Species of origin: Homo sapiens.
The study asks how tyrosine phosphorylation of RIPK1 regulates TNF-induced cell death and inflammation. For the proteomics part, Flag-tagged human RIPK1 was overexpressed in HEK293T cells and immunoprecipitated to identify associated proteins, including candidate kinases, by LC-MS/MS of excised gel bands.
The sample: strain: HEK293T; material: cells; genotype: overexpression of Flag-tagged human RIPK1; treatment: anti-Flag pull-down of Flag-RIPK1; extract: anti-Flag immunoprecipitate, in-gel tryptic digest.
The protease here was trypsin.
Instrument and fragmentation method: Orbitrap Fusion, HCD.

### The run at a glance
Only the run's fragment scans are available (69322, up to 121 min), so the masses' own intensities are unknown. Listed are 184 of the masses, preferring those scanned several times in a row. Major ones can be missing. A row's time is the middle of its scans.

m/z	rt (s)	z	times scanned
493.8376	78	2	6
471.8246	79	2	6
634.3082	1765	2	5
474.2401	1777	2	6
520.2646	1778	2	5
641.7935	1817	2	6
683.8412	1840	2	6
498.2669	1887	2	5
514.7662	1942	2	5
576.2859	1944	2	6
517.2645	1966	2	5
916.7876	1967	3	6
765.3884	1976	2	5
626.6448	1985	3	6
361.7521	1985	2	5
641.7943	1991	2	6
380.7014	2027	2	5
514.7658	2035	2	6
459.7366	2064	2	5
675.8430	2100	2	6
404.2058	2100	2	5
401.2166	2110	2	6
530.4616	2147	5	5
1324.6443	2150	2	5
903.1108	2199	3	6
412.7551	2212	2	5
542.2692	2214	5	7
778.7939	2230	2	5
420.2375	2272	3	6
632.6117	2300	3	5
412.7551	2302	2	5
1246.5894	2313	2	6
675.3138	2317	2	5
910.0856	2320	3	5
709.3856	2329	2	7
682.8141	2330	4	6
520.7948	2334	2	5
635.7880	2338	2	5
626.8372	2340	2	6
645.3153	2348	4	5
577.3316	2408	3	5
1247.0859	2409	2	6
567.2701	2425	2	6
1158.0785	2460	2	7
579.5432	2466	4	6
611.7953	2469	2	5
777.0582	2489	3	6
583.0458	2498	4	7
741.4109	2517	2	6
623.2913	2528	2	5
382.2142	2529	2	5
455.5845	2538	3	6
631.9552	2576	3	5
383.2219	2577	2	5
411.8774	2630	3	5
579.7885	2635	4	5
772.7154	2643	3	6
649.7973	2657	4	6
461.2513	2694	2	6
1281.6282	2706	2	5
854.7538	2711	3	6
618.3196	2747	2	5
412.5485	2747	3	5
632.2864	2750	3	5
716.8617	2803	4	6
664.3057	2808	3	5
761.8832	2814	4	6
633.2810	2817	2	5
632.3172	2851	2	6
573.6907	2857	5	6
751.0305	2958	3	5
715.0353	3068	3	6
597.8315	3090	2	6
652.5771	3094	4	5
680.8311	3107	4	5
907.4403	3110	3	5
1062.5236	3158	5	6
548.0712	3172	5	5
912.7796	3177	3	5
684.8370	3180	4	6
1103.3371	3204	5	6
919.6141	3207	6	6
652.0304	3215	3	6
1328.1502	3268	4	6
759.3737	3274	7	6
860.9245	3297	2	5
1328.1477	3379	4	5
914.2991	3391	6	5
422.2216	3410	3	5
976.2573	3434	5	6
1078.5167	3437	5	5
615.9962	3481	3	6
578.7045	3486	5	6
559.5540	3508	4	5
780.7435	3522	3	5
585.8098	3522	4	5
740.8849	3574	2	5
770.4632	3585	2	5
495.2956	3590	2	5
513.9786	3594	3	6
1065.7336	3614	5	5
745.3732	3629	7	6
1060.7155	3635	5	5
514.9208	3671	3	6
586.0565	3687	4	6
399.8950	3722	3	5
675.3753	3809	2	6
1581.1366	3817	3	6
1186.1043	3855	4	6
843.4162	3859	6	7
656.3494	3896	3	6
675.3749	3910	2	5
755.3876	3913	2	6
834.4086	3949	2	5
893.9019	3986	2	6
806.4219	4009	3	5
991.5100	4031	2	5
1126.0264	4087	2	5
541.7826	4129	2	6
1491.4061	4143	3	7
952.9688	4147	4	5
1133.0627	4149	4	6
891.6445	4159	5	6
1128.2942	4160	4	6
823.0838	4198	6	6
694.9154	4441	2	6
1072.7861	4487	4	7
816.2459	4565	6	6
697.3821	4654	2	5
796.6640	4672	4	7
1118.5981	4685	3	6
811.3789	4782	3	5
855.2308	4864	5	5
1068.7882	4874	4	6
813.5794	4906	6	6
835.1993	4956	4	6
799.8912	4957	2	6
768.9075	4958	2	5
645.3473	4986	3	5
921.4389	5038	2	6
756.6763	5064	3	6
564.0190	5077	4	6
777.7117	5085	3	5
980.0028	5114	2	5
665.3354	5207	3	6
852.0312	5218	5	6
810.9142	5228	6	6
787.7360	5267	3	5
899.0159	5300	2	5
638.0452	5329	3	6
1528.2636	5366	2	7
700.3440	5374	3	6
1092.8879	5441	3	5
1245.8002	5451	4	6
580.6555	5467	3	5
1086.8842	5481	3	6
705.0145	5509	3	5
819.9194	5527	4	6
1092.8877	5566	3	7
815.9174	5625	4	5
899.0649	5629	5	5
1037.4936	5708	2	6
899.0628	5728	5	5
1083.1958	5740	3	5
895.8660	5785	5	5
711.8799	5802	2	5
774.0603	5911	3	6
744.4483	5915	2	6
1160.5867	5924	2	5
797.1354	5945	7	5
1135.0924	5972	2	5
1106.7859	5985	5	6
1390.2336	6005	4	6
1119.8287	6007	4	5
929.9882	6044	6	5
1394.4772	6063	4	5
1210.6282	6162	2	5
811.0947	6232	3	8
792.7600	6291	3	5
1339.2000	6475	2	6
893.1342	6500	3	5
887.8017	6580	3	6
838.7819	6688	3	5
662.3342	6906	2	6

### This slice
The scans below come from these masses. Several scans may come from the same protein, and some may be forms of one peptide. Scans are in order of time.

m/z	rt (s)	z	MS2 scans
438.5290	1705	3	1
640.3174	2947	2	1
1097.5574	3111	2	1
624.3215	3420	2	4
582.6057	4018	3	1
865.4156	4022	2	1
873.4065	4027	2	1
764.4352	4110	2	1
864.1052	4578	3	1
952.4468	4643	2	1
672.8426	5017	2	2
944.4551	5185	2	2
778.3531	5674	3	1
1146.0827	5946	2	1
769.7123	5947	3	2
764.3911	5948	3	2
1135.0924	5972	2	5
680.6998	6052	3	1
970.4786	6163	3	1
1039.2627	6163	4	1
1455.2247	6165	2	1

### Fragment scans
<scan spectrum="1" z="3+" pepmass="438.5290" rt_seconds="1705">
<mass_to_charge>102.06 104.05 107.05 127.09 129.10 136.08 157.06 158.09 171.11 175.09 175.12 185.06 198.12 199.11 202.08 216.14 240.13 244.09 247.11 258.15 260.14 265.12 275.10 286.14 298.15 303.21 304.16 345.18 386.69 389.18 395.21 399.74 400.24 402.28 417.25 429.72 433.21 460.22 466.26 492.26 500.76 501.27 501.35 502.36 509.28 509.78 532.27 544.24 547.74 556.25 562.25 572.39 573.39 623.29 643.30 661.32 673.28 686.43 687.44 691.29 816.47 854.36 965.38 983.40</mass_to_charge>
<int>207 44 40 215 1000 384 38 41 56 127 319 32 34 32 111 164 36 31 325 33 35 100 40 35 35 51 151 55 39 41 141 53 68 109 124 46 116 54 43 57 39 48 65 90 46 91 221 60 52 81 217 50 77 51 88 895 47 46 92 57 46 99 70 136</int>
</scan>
First choice: AMKEYEEEER (confidence 0.99)
Protein: Hsp90 co-chaperone Cdc37 (CDC37, Q16543)
Fragment annotation:
- Imm-E, 102.06
- Imm-M, 104.05
- Imm-Y, 136.08
- y1-NH3, 158.09
- a2, 175.09
- y1, 175.12
- y2, 304.16
- y3, 433.21
- y4-H2O, 544.24
- y8-NH3^2, 547.74
- y8^2, 556.25
- y4, 562.25
- b5, 623.29
- y5-H2O, 673.28
- y5, 691.29
- y6, 854.36
- y7-H2O, 965.38
- y7, 983.40

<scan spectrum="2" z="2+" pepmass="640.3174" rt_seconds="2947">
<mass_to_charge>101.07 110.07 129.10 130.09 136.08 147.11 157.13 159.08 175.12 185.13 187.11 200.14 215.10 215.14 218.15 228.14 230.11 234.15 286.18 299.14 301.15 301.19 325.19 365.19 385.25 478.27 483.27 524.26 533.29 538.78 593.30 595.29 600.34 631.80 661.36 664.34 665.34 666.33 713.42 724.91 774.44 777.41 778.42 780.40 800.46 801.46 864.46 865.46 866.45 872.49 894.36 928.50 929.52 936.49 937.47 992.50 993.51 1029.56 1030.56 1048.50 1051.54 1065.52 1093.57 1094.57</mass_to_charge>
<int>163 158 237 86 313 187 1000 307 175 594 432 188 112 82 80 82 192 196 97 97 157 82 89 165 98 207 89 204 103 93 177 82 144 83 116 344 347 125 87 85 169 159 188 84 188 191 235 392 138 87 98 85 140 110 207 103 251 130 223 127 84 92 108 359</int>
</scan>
First choice: DVQM[Dioxidation]LQDAISK (confidence 0.90)
Protein: Hsp90 co-chaperone Cdc37 (CDC37, Q16543)
Fragment annotation:
- Imm-Q, 101.07
- y1-H2O, 129.10
- y1-NH3, 130.09
- y1, 147.11
- a2, 187.11
- b2, 215.10
- y2, 234.15
- y9-H2O^2, 524.26
- y5, 533.29
- p-NH3^2, 631.80
- y6, 661.36
- y7, 774.44
- y8, 937.47
- y9-NH3, 1048.50
- y9, 1065.52

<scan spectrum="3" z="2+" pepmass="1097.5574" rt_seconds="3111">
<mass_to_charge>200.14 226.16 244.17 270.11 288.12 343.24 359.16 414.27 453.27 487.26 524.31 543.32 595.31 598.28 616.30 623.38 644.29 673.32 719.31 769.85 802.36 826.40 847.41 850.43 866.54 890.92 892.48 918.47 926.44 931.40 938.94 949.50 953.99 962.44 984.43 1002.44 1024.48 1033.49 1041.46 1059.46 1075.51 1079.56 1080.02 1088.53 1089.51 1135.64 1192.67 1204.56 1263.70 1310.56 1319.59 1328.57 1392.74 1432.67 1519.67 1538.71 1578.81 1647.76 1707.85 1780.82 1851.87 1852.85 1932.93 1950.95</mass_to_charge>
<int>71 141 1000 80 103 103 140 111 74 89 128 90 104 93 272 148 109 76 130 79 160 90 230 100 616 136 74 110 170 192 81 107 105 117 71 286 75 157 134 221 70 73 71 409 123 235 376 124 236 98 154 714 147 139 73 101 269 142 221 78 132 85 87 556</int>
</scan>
First choice: ASEAKEGEEAGPGDPLLEAVPK (confidence 0.99)
Protein: Hsp90 co-chaperone Cdc37 (CDC37, Q16543)
Fragment annotation:
- int. AK, 200.14
- y2-H2O, 226.16
- y2, 244.17
- b3-H2O, 270.11
- b3, 288.12
- y3, 343.24
- b4, 359.16
- y4, 414.27
- int. PLLE, 453.27
- b5, 487.26
- int. PLLEA, 524.31
- y5, 543.32
- b6-H2O, 598.28
- b6, 616.30
- int. PLLEAV, 623.38
- b7, 673.32
- b16^2, 769.85
- b8, 802.36
- b17^2, 826.40
- y8, 866.54
- b18^2, 890.92
- y18^2, 918.47
- b19^2, 926.44
- b9, 931.40
- y19^2, 953.99
- b10-H2O, 984.43
- b10, 1002.44
- b11-H2O, 1041.46
- b11, 1059.46
- y11, 1135.64
- y12, 1192.67
- y13, 1263.70
- b14-H2O, 1310.56
- b14, 1328.57
- y14, 1392.74
- b16, 1538.71
- y16, 1578.81
- y17, 1707.85
- b18, 1780.82
- b19, 1851.87
- b20-H2O, 1932.93
- b20, 1950.95

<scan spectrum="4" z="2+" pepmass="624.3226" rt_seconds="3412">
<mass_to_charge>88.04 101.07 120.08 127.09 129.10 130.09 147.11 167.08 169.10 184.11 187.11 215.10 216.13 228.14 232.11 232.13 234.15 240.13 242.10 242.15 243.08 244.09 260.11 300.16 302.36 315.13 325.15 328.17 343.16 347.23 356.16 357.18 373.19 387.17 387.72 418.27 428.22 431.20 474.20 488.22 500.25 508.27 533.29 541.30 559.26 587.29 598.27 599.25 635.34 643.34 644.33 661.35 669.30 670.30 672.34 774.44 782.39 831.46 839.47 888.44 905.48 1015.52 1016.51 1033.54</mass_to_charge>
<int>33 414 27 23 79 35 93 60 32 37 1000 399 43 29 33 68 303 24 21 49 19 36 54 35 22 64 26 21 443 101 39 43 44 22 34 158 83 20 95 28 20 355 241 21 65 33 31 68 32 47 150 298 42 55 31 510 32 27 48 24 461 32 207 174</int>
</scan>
Against scan 2, this peptide measures about 31.99 Da lighter. The peaks in common include scan 2's b2, y1, y2, y5, y6 and y7. Shifted by that mass: that scan's y8 to 905.48, y9 to 1033.54.
First choice: DVQMLQDAISK (confidence 0.99)
Protein: Hsp90 co-chaperone Cdc37 (CDC37, Q16543)
Fragment annotation:
- a1, 88.04
- Imm-Q, 101.07
- y1-H2O, 129.10
- y1-NH3, 130.09
- y1, 147.11
- a2, 187.11
- b2, 215.10
- y2-H2O, 216.13
- int. VQ, 228.14
- y2, 234.15
- int. LQ, 242.15
- int. QD, 244.09
- int. QM, 260.11
- int. DAI, 300.16
- int. QDA, 315.13
- b3-H2O, 325.15
- b3, 343.16
- y3, 347.23
- int. LQD, 357.18
- int. QML, 373.19
- y7^2, 387.72
- y4, 418.27
- int. LQDA, 428.22
- b4, 474.20
- int. MLQD, 488.22
- y9-H2O^2, 508.27
- y5, 533.29
- b5, 587.29
- y6-H2O, 643.34
- y6-NH3, 644.33
- y6, 661.35
- y7, 774.44
- y8, 905.48
- y9-H2O, 1015.52
- y9-NH3, 1016.51
- y9, 1033.54

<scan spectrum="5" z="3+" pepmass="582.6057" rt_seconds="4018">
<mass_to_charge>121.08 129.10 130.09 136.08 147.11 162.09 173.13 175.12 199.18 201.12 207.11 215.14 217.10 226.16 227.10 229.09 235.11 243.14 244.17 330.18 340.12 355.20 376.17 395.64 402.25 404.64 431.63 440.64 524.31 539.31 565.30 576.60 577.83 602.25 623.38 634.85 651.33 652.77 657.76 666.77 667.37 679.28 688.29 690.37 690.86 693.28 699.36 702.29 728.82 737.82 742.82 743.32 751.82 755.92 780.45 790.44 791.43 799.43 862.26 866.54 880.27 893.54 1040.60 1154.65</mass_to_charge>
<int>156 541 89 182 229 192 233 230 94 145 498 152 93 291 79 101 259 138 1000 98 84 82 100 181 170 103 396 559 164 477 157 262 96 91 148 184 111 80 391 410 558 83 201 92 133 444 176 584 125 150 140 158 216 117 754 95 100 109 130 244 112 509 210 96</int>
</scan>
First choice: EGEEAGPGDPLLEAVPK with a calcium ion in place of two protons (+37.947 Da) (unlocalised) (confidence 0.40) / other (confidence 0.60)
Protein: Hsp90 co-chaperone Cdc37 (CDC37, Q16543), if the peptide is right
Fragment annotation:
- y1-H2O, 129.10
- y1-NH3, 130.09
- y1, 147.11
- y2-H2O, 226.16
- y2, 244.17
- p-H2O^3, 576.60
- y13^2, 651.33
- b9-H2O, 862.26
- y8, 866.54
- b9, 880.27

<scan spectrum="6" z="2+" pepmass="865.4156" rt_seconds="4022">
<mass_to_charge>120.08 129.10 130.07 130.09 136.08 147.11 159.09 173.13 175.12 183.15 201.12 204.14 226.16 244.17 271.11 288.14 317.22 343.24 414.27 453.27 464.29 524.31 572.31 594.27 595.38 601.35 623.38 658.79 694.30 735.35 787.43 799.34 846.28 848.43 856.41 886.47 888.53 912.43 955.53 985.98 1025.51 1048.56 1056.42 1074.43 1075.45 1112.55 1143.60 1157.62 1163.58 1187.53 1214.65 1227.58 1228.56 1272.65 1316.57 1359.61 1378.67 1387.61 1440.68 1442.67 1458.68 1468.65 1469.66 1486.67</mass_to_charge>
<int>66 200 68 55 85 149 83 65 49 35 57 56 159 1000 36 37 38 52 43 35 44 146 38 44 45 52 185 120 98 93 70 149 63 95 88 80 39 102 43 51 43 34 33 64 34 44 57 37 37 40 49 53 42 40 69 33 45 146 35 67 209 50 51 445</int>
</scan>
Compared with scan 3, this peptide measures about 464.28 Da lighter. The peaks in common include that scan's y2, y3 and y4. Shifted by that mass: that scan's b16 to 1074.43 (b11 here), b19 to 1387.61 (b14 here), b20 to 1486.67 (b15 here).
First choice: EGEEAGPGDPLLEAVPK and a sodium ion in place of a proton (+21.982 Da), position not fixed by the fragments (confidence 0.90)
Protein: Hsp90 co-chaperone Cdc37 (CDC37, Q16543)
Fragment annotation:
- y1-H2O, 129.10
- y1-NH3, 130.09
- y1, 147.11
- y2-H2O, 226.16
- y2, 244.17
- y3, 343.24
- y4, 414.27
- int. PLLE, 453.27
- int. PLLEA, 524.31
- int. PLLEAV, 623.38
- p-H2O^2, 856.41
- b11-H2O, 1056.42
- b11, 1074.43
- y11, 1157.62
- b12, 1187.53
- y12, 1214.65
- b13, 1316.57
- a14, 1359.61
- b14, 1387.61
- a15, 1458.68
- b15-H2O, 1468.65
- b15-H2O 13C, 1469.66
- b15, 1486.67

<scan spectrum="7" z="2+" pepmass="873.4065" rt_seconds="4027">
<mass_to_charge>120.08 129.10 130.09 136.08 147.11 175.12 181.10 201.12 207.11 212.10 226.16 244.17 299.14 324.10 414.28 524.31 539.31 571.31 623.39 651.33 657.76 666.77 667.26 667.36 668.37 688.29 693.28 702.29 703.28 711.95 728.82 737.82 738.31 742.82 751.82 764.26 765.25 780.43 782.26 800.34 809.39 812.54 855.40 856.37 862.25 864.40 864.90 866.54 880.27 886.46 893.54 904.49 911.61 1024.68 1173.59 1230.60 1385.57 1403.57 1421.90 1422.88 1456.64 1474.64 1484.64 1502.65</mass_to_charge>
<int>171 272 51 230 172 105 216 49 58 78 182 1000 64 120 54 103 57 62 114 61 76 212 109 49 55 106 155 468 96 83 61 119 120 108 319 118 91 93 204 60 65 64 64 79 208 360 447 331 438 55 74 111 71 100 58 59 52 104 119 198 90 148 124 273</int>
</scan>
Compared with scan 6, this peptide measures about 15.98 Da heavier. Recurring here: that scan's y1, y2 and y4. Shifted by that mass: that scan's b14 to 1403.57, b15 to 1502.65, y11 to 1173.59.
First choice: EGEEAGPGDPLLEAVPK, carrying a calcium ion in place of two protons (+37.947 Da) at an undetermined site (confidence 0.90)
Protein: Hsp90 co-chaperone Cdc37 (CDC37, Q16543)
Fragment annotation:
- y1-H2O, 129.10
- y1-NH3, 130.09
- y1, 147.11
- int. GPG, 212.10
- y2-H2O, 226.16
- y2, 244.17
- y4, 414.28
- int. PLLEA, 524.31
- y13^2, 651.33
- b9-H2O, 862.25
- p-H2O^2, 864.40
- p-NH3^2, 864.90
- y8, 866.54
- b9, 880.27
- y11, 1173.59
- y12, 1230.60
- b14-H2O, 1385.57
- b14, 1403.57
- a15, 1474.64
- b15-H2O, 1484.64
- b15, 1502.65

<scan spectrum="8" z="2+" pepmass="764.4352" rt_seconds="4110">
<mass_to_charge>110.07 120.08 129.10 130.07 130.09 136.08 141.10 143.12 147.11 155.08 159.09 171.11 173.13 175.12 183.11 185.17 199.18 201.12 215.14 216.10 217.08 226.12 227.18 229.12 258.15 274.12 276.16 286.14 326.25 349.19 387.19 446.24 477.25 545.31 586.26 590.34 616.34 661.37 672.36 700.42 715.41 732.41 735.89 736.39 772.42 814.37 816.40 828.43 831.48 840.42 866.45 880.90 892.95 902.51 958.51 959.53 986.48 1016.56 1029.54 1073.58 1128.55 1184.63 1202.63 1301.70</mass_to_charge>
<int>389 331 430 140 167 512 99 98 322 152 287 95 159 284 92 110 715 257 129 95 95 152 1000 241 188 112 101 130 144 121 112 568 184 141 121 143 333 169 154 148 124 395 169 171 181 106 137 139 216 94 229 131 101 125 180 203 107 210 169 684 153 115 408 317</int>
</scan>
First choice: IIVEGGGAVAALQAMK (confidence 0.99)
Protein: Armadillo repeat-containing protein 6 (ARMC6, Q6NXE6)
Fragment annotation:
- y1-H2O, 129.10
- y1-NH3, 130.09
- int. AV-CO, 143.12
- y1, 147.11
- int. AV, 171.11
- a2, 199.18
- int. VE-CO, 201.12
- b2, 227.18
- int. VE, 229.12
- int. VEG, 286.14
- b3, 326.25
- y3, 349.19
- y4, 477.25
- y5, 590.34
- y6, 661.37
- y7, 732.41
- y8, 831.48
- y9, 902.51
- y10, 959.53
- y11, 1016.56
- y12, 1073.58
- y13-H2O, 1184.63
- y13, 1202.63
- y14, 1301.70

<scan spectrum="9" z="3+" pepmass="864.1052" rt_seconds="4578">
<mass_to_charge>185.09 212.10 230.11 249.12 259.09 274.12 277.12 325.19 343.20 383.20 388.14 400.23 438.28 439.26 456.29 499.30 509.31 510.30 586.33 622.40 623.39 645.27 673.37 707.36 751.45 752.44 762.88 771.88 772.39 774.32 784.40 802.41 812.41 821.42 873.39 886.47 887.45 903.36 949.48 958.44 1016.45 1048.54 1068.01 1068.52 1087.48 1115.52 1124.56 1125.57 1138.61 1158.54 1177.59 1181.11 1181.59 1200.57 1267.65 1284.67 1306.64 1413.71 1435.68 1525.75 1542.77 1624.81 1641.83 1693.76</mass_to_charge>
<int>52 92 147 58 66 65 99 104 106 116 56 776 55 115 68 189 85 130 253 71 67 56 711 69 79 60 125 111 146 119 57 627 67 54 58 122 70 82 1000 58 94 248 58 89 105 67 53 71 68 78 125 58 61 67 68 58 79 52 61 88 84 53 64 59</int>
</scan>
First choice: QTLLALEKEEEEEVFESSVPQR (confidence 0.99)
Protein: Mitotic checkpoint serine/threonine-protein kinase BUB1 beta (BUB1B, O60566)
Fragment annotation:
- b2-H2O, 212.10
- b2, 230.11
- int. FE-CO, 249.12
- int. EE, 259.09
- int. FE, 277.12
- b3-H2O, 325.19
- b3, 343.20
- y3-NH3, 383.20
- int. EEE, 388.14
- y3, 400.23
- b4-H2O, 438.28
- b4-NH3, 439.26
- b4, 456.29
- y4, 499.30
- b5-H2O, 509.31
- b5-NH3, 510.30
- y5, 586.33
- b6-H2O, 622.40
- b6-NH3, 623.39
- y6, 673.37
- b12^2, 707.36
- b7-H2O, 751.45
- b13-H2O^2, 762.88
- b13^2, 771.88
- b13^2 13C, 772.39
- y7-H2O, 784.40
- y7, 802.41
- b14-H2O^2, 812.41
- b14^2, 821.42
- y8, 949.48
- y9, 1048.54
- y18^2, 1068.01
- y18^2 13C, 1068.52
- y19^2, 1124.56
- b10-NH3, 1138.61
- y10, 1177.59
- y20^2, 1181.11
- b11-NH3, 1267.65
- b11, 1284.67
- y11, 1306.64
- b12, 1413.71
- y12, 1435.68
- b13-NH3, 1525.75
- b13, 1542.77
- b14-NH3, 1624.81
- b14, 1641.83
- y14, 1693.76

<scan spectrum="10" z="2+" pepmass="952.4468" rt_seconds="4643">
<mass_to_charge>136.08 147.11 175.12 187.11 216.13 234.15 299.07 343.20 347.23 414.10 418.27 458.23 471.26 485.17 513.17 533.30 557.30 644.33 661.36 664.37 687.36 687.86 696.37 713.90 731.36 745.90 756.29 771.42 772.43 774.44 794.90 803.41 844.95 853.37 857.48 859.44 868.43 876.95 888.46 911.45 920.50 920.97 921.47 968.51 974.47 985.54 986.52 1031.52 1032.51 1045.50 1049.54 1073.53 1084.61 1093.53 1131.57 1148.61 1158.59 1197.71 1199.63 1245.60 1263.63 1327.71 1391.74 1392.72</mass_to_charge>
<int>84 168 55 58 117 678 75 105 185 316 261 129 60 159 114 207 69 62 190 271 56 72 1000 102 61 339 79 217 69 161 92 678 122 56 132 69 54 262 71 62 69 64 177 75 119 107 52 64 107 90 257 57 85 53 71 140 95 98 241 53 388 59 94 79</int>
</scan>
Compared with scan 4, the neutral mass is about 656.25 Da heavier. Recurring here: that scan's y1, y2, y3, y4, y5, y6 and y7.
First choice: C[Trioxidation]FDVKDVQM[Oxidation]LQDAISK (confidence 0.90)
Protein: Hsp90 co-chaperone Cdc37 (CDC37, Q16543)
Fragment annotation:
- y1, 147.11
- y2-H2O, 216.13
- y2, 234.15
- b2, 299.07
- int. DVK, 343.20
- y3, 347.23
- b3, 414.10
- y4, 418.27
- int. DVKD, 458.23
- int. KDVQ, 471.26
- a4, 485.17
- b4, 513.17
- y5, 533.30
- y6-NH3, 644.33
- y6, 661.36
- y12-CH4SO^2, 664.37
- y12-H2O^2, 687.36
- y12-NH3^2, 687.86
- y12^2, 696.37
- y13-CH4SO^2, 713.90
- y13^2, 745.90
- b6, 756.29
- y14-CH4SO^2, 771.42
- y7, 774.44
- y14-NH3^2, 794.90
- y14^2, 803.41
- y15-CH4SO^2, 844.95
- y8-CH4SO, 857.48
- y15-NH3^2, 868.43
- y15^2, 876.95
- y8, 921.47
- y9-H2O, 1031.52
- y9-NH3, 1032.51
- y9, 1049.54
- y10-CH4SO, 1084.61
- y10-NH3, 1131.57
- y10, 1148.61
- y11-CH4SO, 1199.63
- y11, 1263.63

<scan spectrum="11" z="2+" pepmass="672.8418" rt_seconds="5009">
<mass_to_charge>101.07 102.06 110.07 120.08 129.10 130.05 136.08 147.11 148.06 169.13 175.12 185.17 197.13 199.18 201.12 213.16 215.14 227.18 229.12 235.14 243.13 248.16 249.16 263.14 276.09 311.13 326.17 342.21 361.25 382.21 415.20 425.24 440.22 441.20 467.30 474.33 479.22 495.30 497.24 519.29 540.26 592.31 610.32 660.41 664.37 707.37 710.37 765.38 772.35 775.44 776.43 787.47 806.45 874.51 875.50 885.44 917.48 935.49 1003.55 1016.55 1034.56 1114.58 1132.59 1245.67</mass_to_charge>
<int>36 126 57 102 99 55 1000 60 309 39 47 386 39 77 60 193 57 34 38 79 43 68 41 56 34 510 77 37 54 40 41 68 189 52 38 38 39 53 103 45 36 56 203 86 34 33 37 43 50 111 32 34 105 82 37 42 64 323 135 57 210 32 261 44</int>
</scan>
First choice: LGPGGLDPVEVYE (confidence 0.99)
Protein: Hsp90 co-chaperone Cdc37 (CDC37, Q16543)
Fragment annotation:
- Imm-E, 102.06
- y1-H2O, 130.05
- Imm-Y, 136.08
- y1, 148.06
- int. PV-CO, 169.13
- int. PV, 197.13
- int. LD-CO, 201.12
- int. LD, 229.12
- int. VY-CO, 235.14
- int. VY, 263.14
- y2, 311.13
- int. LDP, 326.17
- b5, 382.21
- int. LDPV, 425.24
- int. PGGLD, 440.22
- int. DPVE, 441.20
- a6, 467.30
- b6, 495.30
- b7-H2O, 592.31
- b7, 610.32
- b8, 707.37
- b9, 806.45
- b10-H2O, 917.48
- b10, 935.49
- b11-H2O, 1016.55
- b11, 1034.56

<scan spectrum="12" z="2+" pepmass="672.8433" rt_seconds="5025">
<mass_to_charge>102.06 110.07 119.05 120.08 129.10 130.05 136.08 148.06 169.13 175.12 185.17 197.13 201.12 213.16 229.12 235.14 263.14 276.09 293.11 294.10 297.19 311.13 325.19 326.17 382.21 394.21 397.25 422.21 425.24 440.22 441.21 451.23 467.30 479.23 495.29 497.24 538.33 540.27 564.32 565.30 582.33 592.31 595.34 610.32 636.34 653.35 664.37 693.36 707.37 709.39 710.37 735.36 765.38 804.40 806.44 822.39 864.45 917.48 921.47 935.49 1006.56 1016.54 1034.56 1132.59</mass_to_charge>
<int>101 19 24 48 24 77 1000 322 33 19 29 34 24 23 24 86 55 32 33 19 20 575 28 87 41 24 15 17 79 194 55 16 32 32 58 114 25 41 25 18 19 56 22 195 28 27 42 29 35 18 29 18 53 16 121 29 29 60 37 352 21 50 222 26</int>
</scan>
Same precursor as scan 11 and at about the same time. Recurring here: that scan's b6, b7, b8, b9, b10, b11, y1 and y2.
First choice: LGPGGLDPVEVYE (confidence 0.99)
Protein: Hsp90 co-chaperone Cdc37 (CDC37, Q16543)
Fragment annotation:
- Imm-E, 102.06
- y1-H2O, 130.05
- Imm-Y, 136.08
- y1, 148.06
- int. PV-CO, 169.13
- int. PV, 197.13
- int. LD-CO, 201.12
- int. LD, 229.12
- int. VY-CO, 235.14
- int. VY, 263.14
- y2-H2O, 293.11
- a4, 297.19
- y2, 311.13
- b4, 325.19
- int. LDP, 326.17
- b5, 382.21
- int. LDPV, 425.24
- int. PGGLD, 440.22
- a6, 467.30
- b6, 495.29
- a7, 582.33
- b7-H2O, 592.31
- b7, 610.32
- b8, 707.37
- y6, 735.36
- b9, 806.44
- b10-H2O, 917.48
- b10, 935.49
- a11, 1006.56
- b11-H2O, 1016.54
- b11, 1034.56

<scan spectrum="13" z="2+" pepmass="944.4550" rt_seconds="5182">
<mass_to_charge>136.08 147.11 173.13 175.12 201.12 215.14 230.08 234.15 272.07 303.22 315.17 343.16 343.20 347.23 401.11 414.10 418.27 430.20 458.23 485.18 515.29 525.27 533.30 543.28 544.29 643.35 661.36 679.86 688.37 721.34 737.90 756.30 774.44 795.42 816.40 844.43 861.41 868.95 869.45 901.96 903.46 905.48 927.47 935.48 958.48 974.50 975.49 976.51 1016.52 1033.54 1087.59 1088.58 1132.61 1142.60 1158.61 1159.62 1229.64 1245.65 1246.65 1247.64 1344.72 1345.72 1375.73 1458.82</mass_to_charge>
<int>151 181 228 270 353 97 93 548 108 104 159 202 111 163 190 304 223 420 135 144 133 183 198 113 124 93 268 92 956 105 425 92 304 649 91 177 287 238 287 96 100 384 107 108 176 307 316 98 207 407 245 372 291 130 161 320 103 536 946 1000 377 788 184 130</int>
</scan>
Relative to scan 10, this peptide measures about 15.98 Da lighter. Recurring here: that scan's b3, y1, y2, y3, y4, y5, y6 and y7. Moved by the same mass, divided by the ion's charge: scan 10's y8 to 905.48, y9 to 1033.54, y10 to 1132.61, y11 to 1247.64, y12^2 to 688.37.
First choice: C[Trioxidation]FDVKDVQMLQDAISK (confidence 0.90)
Protein: Hsp90 co-chaperone Cdc37 (CDC37, Q16543)
Fragment annotation:
- y1, 147.11
- int. IS-CO, 173.13
- int. IS, 201.12
- y2, 234.15
- int. DVQ, 343.16
- y3, 347.23
- b3, 414.10
- y4, 418.27
- int. DVKD, 458.23
- y5-H2O, 515.29
- y5, 533.30
- y6-H2O, 643.35
- y6, 661.36
- y12^2, 688.37
- y13^2, 737.90
- y7, 774.44
- y14^2, 795.42
- y15^2, 868.95
- y15^2 13C, 869.45
- y8, 905.48
- y9-NH3, 1016.52
- y9, 1033.54
- y10, 1132.61
- y11, 1247.64
- y12, 1375.73

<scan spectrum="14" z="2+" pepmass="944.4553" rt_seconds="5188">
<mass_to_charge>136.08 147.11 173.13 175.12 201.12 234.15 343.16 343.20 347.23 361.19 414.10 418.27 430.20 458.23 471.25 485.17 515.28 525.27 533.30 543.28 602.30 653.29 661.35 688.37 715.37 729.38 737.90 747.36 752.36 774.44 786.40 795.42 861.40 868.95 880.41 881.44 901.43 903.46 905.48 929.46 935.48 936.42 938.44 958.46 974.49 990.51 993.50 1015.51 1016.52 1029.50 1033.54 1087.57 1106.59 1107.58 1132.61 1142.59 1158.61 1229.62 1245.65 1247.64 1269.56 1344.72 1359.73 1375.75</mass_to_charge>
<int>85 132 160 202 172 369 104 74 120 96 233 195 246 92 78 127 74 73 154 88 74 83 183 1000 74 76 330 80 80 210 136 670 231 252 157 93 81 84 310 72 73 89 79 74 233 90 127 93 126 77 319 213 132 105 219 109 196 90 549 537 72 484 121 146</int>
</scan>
Same precursor as scan 13 and at about the same time. Recurring here: that scan's y9, y10, y11, y12, y12^2, y13^2, y14^2 and y15^2.
First choice: C[Trioxidation]FDVKDVQMLQDAISK (confidence 0.90)
Protein: Hsp90 co-chaperone Cdc37 (CDC37, Q16543)
Fragment annotation:
- y1, 147.11
- int. IS-CO, 173.13
- int. IS, 201.12
- y2, 234.15
- int. DVQ, 343.16
- int. DVK, 343.20
- y3, 347.23
- b3, 414.10
- y4, 418.27
- int. DVKD, 458.23
- y5-H2O, 515.28
- y5, 533.30
- y6, 661.35
- y12^2, 688.37
- y13^2, 737.90
- y7, 774.44
- y14^2, 795.42
- y15^2, 868.95
- y8, 905.48
- y9-NH3, 1016.52
- y9, 1033.54
- y10, 1132.61
- y11-H2O, 1229.62
- y11, 1247.64
- y12, 1375.75

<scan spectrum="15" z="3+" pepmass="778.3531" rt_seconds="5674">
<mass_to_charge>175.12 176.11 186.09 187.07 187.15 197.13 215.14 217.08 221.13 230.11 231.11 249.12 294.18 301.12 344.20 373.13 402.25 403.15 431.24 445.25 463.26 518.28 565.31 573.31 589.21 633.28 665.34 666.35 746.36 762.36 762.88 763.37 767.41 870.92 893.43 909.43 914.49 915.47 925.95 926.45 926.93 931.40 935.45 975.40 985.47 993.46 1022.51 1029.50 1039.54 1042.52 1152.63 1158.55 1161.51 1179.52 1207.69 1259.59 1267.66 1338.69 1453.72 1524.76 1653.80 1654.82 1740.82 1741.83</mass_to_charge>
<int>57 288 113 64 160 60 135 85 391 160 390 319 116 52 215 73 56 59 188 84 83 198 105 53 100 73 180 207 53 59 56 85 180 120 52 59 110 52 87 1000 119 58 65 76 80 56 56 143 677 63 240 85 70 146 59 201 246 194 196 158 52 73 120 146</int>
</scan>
First choice: NADYFSNYVTEDFTTYINR (confidence 0.99)
Protein: OTU domain-containing protein 5 (OTUD5, Q96G74)
Fragment annotation:
- y1, 175.12
- b2, 186.09
- b3, 301.12
- y3, 402.25
- y4, 565.31
- y5, 666.35
- y6, 767.41
- y7, 914.49
- y15-H2O^2, 926.45
- y15-NH3^2, 926.93
- y15^2, 935.45
- b8, 975.40
- y8, 1029.50
- y9, 1158.55
- y10, 1259.59
Probably co-isolated: FTLTQSEADADILFNFSHFK/3 at m/z 777.72, with b2 249.12, y2 294.18, y3 431.24, b4 463.26, y4 518.28, y5 665.34, b9 993.46, y8 1039.54, y9 1152.63, b11 1179.52, y10 1267.66, y11 1338.69, y12 1453.72, y13 1524.76, y14 1653.80

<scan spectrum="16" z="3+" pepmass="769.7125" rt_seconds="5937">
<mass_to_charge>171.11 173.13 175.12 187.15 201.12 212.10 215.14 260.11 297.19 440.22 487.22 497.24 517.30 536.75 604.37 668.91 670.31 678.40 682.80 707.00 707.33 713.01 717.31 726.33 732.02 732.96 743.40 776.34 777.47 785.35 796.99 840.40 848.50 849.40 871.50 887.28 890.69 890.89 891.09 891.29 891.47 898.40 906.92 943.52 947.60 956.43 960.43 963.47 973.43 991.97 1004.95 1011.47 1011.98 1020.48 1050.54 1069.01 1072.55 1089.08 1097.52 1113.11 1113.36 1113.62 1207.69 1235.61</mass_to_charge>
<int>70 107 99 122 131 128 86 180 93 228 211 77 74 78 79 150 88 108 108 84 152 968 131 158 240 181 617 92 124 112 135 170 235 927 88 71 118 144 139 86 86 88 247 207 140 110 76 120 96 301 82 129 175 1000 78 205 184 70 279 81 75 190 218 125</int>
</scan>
First choice: LGPGGLDPVEVYESLPEELQK with a calcium ion in place of two protons (+37.947 Da); the site is not settled (confidence 0.90)
Protein: Hsp90 co-chaperone Cdc37 (CDC37, Q16543)
Fragment annotation:
- b2, 171.11
- int. SL-CO, 173.13
- int. SL, 201.12
- int. GPG, 212.10
- int. PGGLD, 440.22
- y4, 517.30
- y19^3, 713.01
- y20^3, 732.02
- y6, 743.40
- y14-H2O^2, 840.40
- y14^2, 849.40
- y15-NH3^2, 898.40
- y15^2, 906.92
- y8, 943.52
- y16^2, 963.47
- b10, 973.43
- y17^2, 991.97
- y18-H2O^2, 1011.47
- y18-NH3^2, 1011.98
- y18^2, 1020.48
- y19^2, 1069.01
- y9, 1072.55
- y20^2, 1097.52
- y10, 1235.61

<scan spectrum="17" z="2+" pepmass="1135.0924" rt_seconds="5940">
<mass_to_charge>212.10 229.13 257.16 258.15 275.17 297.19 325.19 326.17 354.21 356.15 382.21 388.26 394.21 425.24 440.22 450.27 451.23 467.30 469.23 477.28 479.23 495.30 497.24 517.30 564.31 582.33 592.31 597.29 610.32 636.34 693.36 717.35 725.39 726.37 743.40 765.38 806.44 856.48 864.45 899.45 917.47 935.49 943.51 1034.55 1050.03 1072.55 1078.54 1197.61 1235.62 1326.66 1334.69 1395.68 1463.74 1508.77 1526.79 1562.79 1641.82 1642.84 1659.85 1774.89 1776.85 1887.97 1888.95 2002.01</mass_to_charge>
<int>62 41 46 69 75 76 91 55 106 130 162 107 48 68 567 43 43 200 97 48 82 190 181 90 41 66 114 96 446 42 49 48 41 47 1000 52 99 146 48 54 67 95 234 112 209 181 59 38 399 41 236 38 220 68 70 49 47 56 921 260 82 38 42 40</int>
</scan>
Relative to scan 16, this peptide measures about 37.95 Da lighter. The peaks in common include that scan's y4, y6, y8, y9 and y10. Shifted by that mass, divided by the ion's charge: that scan's b10 to 935.49, y19^2 to 1050.03, y20^2 to 1078.54.
First choice: LGPGGLDPVEVYESLPEELQK (confidence 0.99)
Protein: Hsp90 co-chaperone Cdc37 (CDC37, Q16543)
Fragment annotation:
- int. GPG, 212.10
- y2-H2O, 257.16
- y2-NH3, 258.15
- y2, 275.17
- a4, 297.19
- b4, 325.19
- int. LDP, 326.17
- a5, 354.21
- int. PEE, 356.15
- b5, 382.21
- y3, 388.26
- int. LDPV, 425.24
- int. PGGLD, 440.22
- a6, 467.30
- int. LPEE, 469.23
- b6-H2O, 477.28
- b6, 495.30
- y4, 517.30
- a7, 582.33
- b7-H2O, 592.31
- int. PEELQ, 597.29
- b7, 610.32
- int. PVEVYE, 717.35
- y6-H2O, 725.39
- y6-NH3, 726.37
- y6, 743.40
- b9, 806.44
- y7, 856.48
- b10-H2O, 917.47
- b10, 935.49
- y8, 943.51
- b11, 1034.55
- y19^2, 1050.03
- y9, 1072.55
- y20^2, 1078.54
- b12, 1197.61
- y10, 1235.62
- b13, 1326.66
- y11, 1334.69
- b14-H2O, 1395.68
- y12, 1463.74
- b15-H2O, 1508.77
- b15, 1526.79
- y13, 1562.79
- y14-NH3, 1642.84
- y14, 1659.85
- y15, 1774.89
- y16, 1887.97
- y18, 2002.01

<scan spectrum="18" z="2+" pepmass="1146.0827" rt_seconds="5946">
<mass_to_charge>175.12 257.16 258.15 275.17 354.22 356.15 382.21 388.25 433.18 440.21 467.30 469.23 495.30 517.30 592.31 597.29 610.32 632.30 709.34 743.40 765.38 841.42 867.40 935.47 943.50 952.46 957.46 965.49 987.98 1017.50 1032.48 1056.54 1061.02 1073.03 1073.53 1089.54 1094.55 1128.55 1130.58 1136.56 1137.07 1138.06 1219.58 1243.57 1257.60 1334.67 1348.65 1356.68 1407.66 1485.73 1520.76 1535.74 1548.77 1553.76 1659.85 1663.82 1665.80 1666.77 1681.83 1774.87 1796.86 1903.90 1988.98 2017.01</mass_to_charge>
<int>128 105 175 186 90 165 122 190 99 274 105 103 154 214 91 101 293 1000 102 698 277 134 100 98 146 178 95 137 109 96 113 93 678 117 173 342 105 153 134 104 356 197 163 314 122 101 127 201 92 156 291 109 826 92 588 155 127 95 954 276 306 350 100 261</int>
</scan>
Compared with scan 17, this peptide measures about 21.98 Da heavier. Shared peaks include that scan's b6, b7, y2, y3, y4, y6, y8 and y11. Shifted by that mass: scan 17's b10 to 957.46, b11 to 1056.54, b12 to 1219.58, b13 to 1348.65, b15 to 1548.77.
First choice: LGPGGLDPVEVYESLPEELQK + a sodium ion in place of a proton (+21.982 Da) (site open) (confidence 0.90)
Protein: Hsp90 co-chaperone Cdc37 (CDC37, Q16543)
Fragment annotation:
- y2-H2O, 257.16
- y2-NH3, 258.15
- y2, 275.17
- a5, 354.22
- int. PEE, 356.15
- b5, 382.21
- y3, 388.25
- a6, 467.30
- int. LPEE, 469.23
- b6, 495.30
- y4, 517.30
- b7-H2O, 592.31
- int. PEELQ, 597.29
- b7, 610.32
- y6, 743.40
- y14^2, 841.42
- y8, 943.50
- b10, 957.46
- b11, 1056.54
- y19^2, 1061.02
- y20^2, 1089.54
- p-H2O^2, 1137.07
- b12, 1219.58
- y11, 1334.67
- b13, 1348.65
- y12, 1485.73
- a15, 1520.76
- b15, 1548.77
- y14-H2O, 1663.82
- y14, 1681.83
- b17, 1774.87
- y15, 1796.86
- b18, 1903.90
- b19, 2017.01

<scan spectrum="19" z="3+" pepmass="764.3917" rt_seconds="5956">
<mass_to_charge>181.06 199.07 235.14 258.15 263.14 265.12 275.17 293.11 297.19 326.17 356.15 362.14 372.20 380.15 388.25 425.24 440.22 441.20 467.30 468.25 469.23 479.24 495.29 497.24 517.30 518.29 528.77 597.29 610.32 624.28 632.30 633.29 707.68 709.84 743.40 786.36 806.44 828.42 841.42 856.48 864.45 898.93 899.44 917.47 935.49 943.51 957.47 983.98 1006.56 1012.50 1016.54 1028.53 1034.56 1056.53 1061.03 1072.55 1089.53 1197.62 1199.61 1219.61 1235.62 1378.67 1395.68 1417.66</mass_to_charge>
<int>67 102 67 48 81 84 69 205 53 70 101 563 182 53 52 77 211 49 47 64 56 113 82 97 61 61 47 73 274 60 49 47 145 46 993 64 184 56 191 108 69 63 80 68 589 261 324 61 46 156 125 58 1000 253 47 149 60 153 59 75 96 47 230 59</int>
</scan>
First choice: no reliable match

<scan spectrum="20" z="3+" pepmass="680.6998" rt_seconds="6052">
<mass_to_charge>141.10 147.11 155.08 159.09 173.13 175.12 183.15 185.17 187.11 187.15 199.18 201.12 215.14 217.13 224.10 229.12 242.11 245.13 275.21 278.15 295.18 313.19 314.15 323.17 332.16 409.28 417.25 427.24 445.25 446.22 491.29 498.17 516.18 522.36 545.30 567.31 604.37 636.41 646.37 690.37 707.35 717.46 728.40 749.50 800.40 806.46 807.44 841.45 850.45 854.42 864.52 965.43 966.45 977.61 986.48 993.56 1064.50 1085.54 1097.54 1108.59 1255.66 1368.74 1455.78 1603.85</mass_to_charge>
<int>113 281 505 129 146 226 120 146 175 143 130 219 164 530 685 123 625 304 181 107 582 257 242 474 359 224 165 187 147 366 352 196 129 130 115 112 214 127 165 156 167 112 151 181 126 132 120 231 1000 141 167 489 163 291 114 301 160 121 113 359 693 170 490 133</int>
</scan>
First choice: GPSVPFSIFDEFLLSEKK (confidence 0.99)
Protein: Mitotic checkpoint serine/threonine-protein kinase BUB1 beta (BUB1B, O60566)
Fragment annotation:
- y1, 147.11
- b2, 155.08
- int. SI-CO, 173.13
- int. SV, 187.11
- int. SI, 201.12
- int. PF-CO, 217.13
- b3-H2O, 224.10
- b3, 242.11
- int. PF, 245.13
- y2, 275.21
- int. PFS-H2O, 314.15
- b4-H2O, 323.17
- int. PFS, 332.16
- int. PFSI, 445.25
- y4, 491.29
- y5, 604.37
- y6, 717.46
- y12^2, 728.40
- y14-H2O^2, 841.45
- y14^2, 850.45
- y7, 864.52
- y8, 993.56
- y9, 1108.59
- y10, 1255.66
- y11, 1368.74
- y12, 1455.78

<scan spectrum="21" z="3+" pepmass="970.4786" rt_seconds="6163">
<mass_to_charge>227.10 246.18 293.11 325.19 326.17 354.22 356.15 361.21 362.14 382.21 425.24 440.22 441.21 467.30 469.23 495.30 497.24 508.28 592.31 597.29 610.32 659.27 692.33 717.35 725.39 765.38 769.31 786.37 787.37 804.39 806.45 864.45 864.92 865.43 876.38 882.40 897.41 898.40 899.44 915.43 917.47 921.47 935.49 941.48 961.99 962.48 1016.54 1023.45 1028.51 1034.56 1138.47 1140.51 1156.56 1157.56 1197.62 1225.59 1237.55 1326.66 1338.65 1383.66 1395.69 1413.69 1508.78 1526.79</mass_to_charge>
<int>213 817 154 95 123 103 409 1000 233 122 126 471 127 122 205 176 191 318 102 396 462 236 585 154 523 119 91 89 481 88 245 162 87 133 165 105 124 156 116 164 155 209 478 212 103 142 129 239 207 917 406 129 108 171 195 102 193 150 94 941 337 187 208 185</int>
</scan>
First choice: none found

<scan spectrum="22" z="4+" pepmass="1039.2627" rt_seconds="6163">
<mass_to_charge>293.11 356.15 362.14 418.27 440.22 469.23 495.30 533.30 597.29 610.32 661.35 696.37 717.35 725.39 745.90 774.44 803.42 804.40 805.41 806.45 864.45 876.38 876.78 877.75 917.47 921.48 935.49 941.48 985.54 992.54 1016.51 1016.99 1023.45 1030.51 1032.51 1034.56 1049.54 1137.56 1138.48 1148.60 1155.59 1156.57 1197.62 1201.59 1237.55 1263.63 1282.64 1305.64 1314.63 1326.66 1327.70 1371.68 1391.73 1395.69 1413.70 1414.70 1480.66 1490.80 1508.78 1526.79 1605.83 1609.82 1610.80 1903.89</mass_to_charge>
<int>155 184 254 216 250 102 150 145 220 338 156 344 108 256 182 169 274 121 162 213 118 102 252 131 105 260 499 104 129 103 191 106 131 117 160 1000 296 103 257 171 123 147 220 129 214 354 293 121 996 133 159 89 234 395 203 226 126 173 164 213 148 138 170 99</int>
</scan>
Compared with scan 10, the neutral mass is about 2250.14 Da heavier. The peaks in common include that scan's y7, y8, y9, y10, y11, y12^2, y13^2 and y14^2.
First choice: LGPGGLDPVEVYESLPEELQKC[Trioxidation]FDVKDVQM[Oxidation]LQDAISK (confidence 0.85) / other (confidence 0.15)
Protein: Hsp90 co-chaperone Cdc37 (CDC37, Q16543)
Fragment annotation:
- int. YE, 293.11
- int. PEE, 356.15
- y4, 418.27
- int. PGGLD, 440.22
- int. LPEE, 469.23
- b6, 495.30
- y5, 533.30
- int. PEELQ, 597.29
- b7, 610.32
- y6, 661.35
- y12^2, 696.37
- int. PVEVYE, 717.35
- int. PEELQK, 725.39
- y13^2, 745.90
- y7, 774.44
- y14^2, 803.42
- b9, 806.45
- b10-H2O, 917.47
- y8, 921.48
- b10, 935.49
- y9-CH4SO, 985.54
- y9-NH3, 1032.51
- b11, 1034.56
- y9, 1049.54
- y10, 1148.60
- b12, 1197.62
- b22^2, 1201.59
- y11, 1263.63
- y22-CH4SO^2, 1282.64
- y22-H2O^2, 1305.64
- y22^2, 1314.63
- b13, 1326.66
- y12, 1391.73
- b14-H2O, 1395.69
- b14, 1413.70
- y24^2, 1414.70
- y13, 1490.80
- b15-H2O, 1508.78
- b15, 1526.79
- y14, 1605.83
- y16, 1903.89

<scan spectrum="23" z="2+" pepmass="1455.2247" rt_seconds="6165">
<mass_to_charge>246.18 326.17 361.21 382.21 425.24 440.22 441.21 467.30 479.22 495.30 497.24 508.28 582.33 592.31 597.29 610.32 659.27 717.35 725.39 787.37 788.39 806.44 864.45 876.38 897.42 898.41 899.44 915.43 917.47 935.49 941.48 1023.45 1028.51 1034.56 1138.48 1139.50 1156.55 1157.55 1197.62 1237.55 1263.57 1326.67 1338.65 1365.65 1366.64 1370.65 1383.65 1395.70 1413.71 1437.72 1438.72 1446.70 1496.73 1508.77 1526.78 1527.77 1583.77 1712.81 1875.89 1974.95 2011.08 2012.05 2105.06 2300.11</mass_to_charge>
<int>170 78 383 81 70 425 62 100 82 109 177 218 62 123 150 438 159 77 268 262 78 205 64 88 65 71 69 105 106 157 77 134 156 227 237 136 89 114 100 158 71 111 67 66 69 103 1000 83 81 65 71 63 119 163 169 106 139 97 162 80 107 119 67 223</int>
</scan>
Against scan 17, this peptide measures about 640.26 Da heavier. Shared peaks include that scan's b6, b7, b9, b10, b11, b12, b13 and b15. Moved by the same mass: scan 17's y2 to 915.43 (y7 here), y3 to 1028.51 (y8 here), y4 to 1157.55 (y9 here), y6 to 1383.65 (y11 here), y7 to 1496.73 (y12 here).
First choice: LGPGGLDPVEVYESLPEELQKC[Trioxidation]FDVK (confidence 0.90)
Protein: Hsp90 co-chaperone Cdc37 (CDC37, Q16543)
Fragment annotation:
- y2, 246.18
- int. LDP, 326.17
- y3, 361.21
- b5, 382.21
- int. LDPV, 425.24
- int. PGGLD, 440.22
- a6, 467.30
- b6, 495.30
- y4, 508.28
- a7, 582.33
- b7-H2O, 592.31
- int. PEELQ, 597.29
- b7, 610.32
- y5, 659.27
- int. PVEVYE, 717.35
- int. PEELQK, 725.39
- y6, 787.37
- b9, 806.44
- y7-H2O, 897.42
- y7-NH3, 898.41
- y7, 915.43
- b10-H2O, 917.47
- b10, 935.49
- y8, 1028.51
- b11, 1034.56
- y9, 1157.55
- b12, 1197.62
- b13, 1326.67
- y11-H2O, 1365.65
- y11-H2O 13C, 1366.64
- y11, 1383.65
- b14-H2O, 1395.70
- b14, 1413.71
- p-NH3^2, 1446.70
- y12, 1496.73
- b15-H2O, 1508.77
- b15, 1526.78
- y13, 1583.77
- y14, 1712.81
- y15, 1875.89
- y16, 1974.95
- b20-H2O, 2105.06
- y19, 2300.11

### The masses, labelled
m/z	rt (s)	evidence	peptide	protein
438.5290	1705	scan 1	AMKEYEEEER	CDC37
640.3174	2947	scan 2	DVQM[Dioxidation]LQDAISK	CDC37
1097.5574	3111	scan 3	ASEAKEGEEAGPGDPLLEAVPK	CDC37
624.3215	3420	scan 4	DVQMLQDAISK	CDC37
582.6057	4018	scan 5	EGEEAGPGDPLLEAVPK plus a calcium ion in place of two protons (+37.947 Da), site not determined (only a guess)	CDC37, if the peptide is right
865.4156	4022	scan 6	EGEEAGPGDPLLEAVPK with a sodium ion in place of a proton (+21.982 Da) (unlocalised)	CDC37
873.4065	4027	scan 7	EGEEAGPGDPLLEAVPK, carrying a calcium ion in place of two protons (+37.947 Da) at an undetermined site	CDC37
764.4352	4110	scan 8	IIVEGGGAVAALQAMK	ARMC6
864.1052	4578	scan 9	QTLLALEKEEEEEVFESSVPQR	BUB1B
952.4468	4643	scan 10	C[Trioxidation]FDVKDVQM[Oxidation]LQDAISK	CDC37
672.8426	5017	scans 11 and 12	LGPGGLDPVEVYE	CDC37
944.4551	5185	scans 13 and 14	C[Trioxidation]FDVKDVQMLQDAISK	CDC37
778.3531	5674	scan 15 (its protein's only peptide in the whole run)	NADYFSNYVTEDFTTYINR	OTUD5 (rests on one peptide)
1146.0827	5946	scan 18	LGPGGLDPVEVYESLPEELQK with a sodium ion in place of a proton (+21.982 Da) (unlocalised)	CDC37
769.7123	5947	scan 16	LGPGGLDPVEVYESLPEELQK with a calcium ion in place of two protons (+37.947 Da) (unlocalised)	CDC37
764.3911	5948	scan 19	unassigned	-
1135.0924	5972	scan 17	LGPGGLDPVEVYESLPEELQK	CDC37
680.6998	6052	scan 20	GPSVPFSIFDEFLLSEKK	BUB1B
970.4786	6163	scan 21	unassigned	-
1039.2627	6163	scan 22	LGPGGLDPVEVYESLPEELQKC[Trioxidation]FDVKDVQM[Oxidation]LQDAISK	CDC37
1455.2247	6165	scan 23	LGPGGLDPVEVYESLPEELQKC[Trioxidation]FDVK	CDC37

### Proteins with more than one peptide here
- Scans 1, 2, 3, 4, 6, 7, 10, 11, 12, 13, 14, 16, 17, 18, 22 and 23: 9 peptides of Hsp90 co-chaperone Cdc37 (CDC37, Q16543). These scans cover residues 274-283, 287-323 and 348-369 of its 378 residues. Scan 5 may belong here too.
- Scans 9 and 20: 2 peptides of Mitotic checkpoint serine/threonine-protein kinase BUB1 beta (BUB1B, O60566). These scans cover residues 203-224 and 523-540 of its 1050 residues.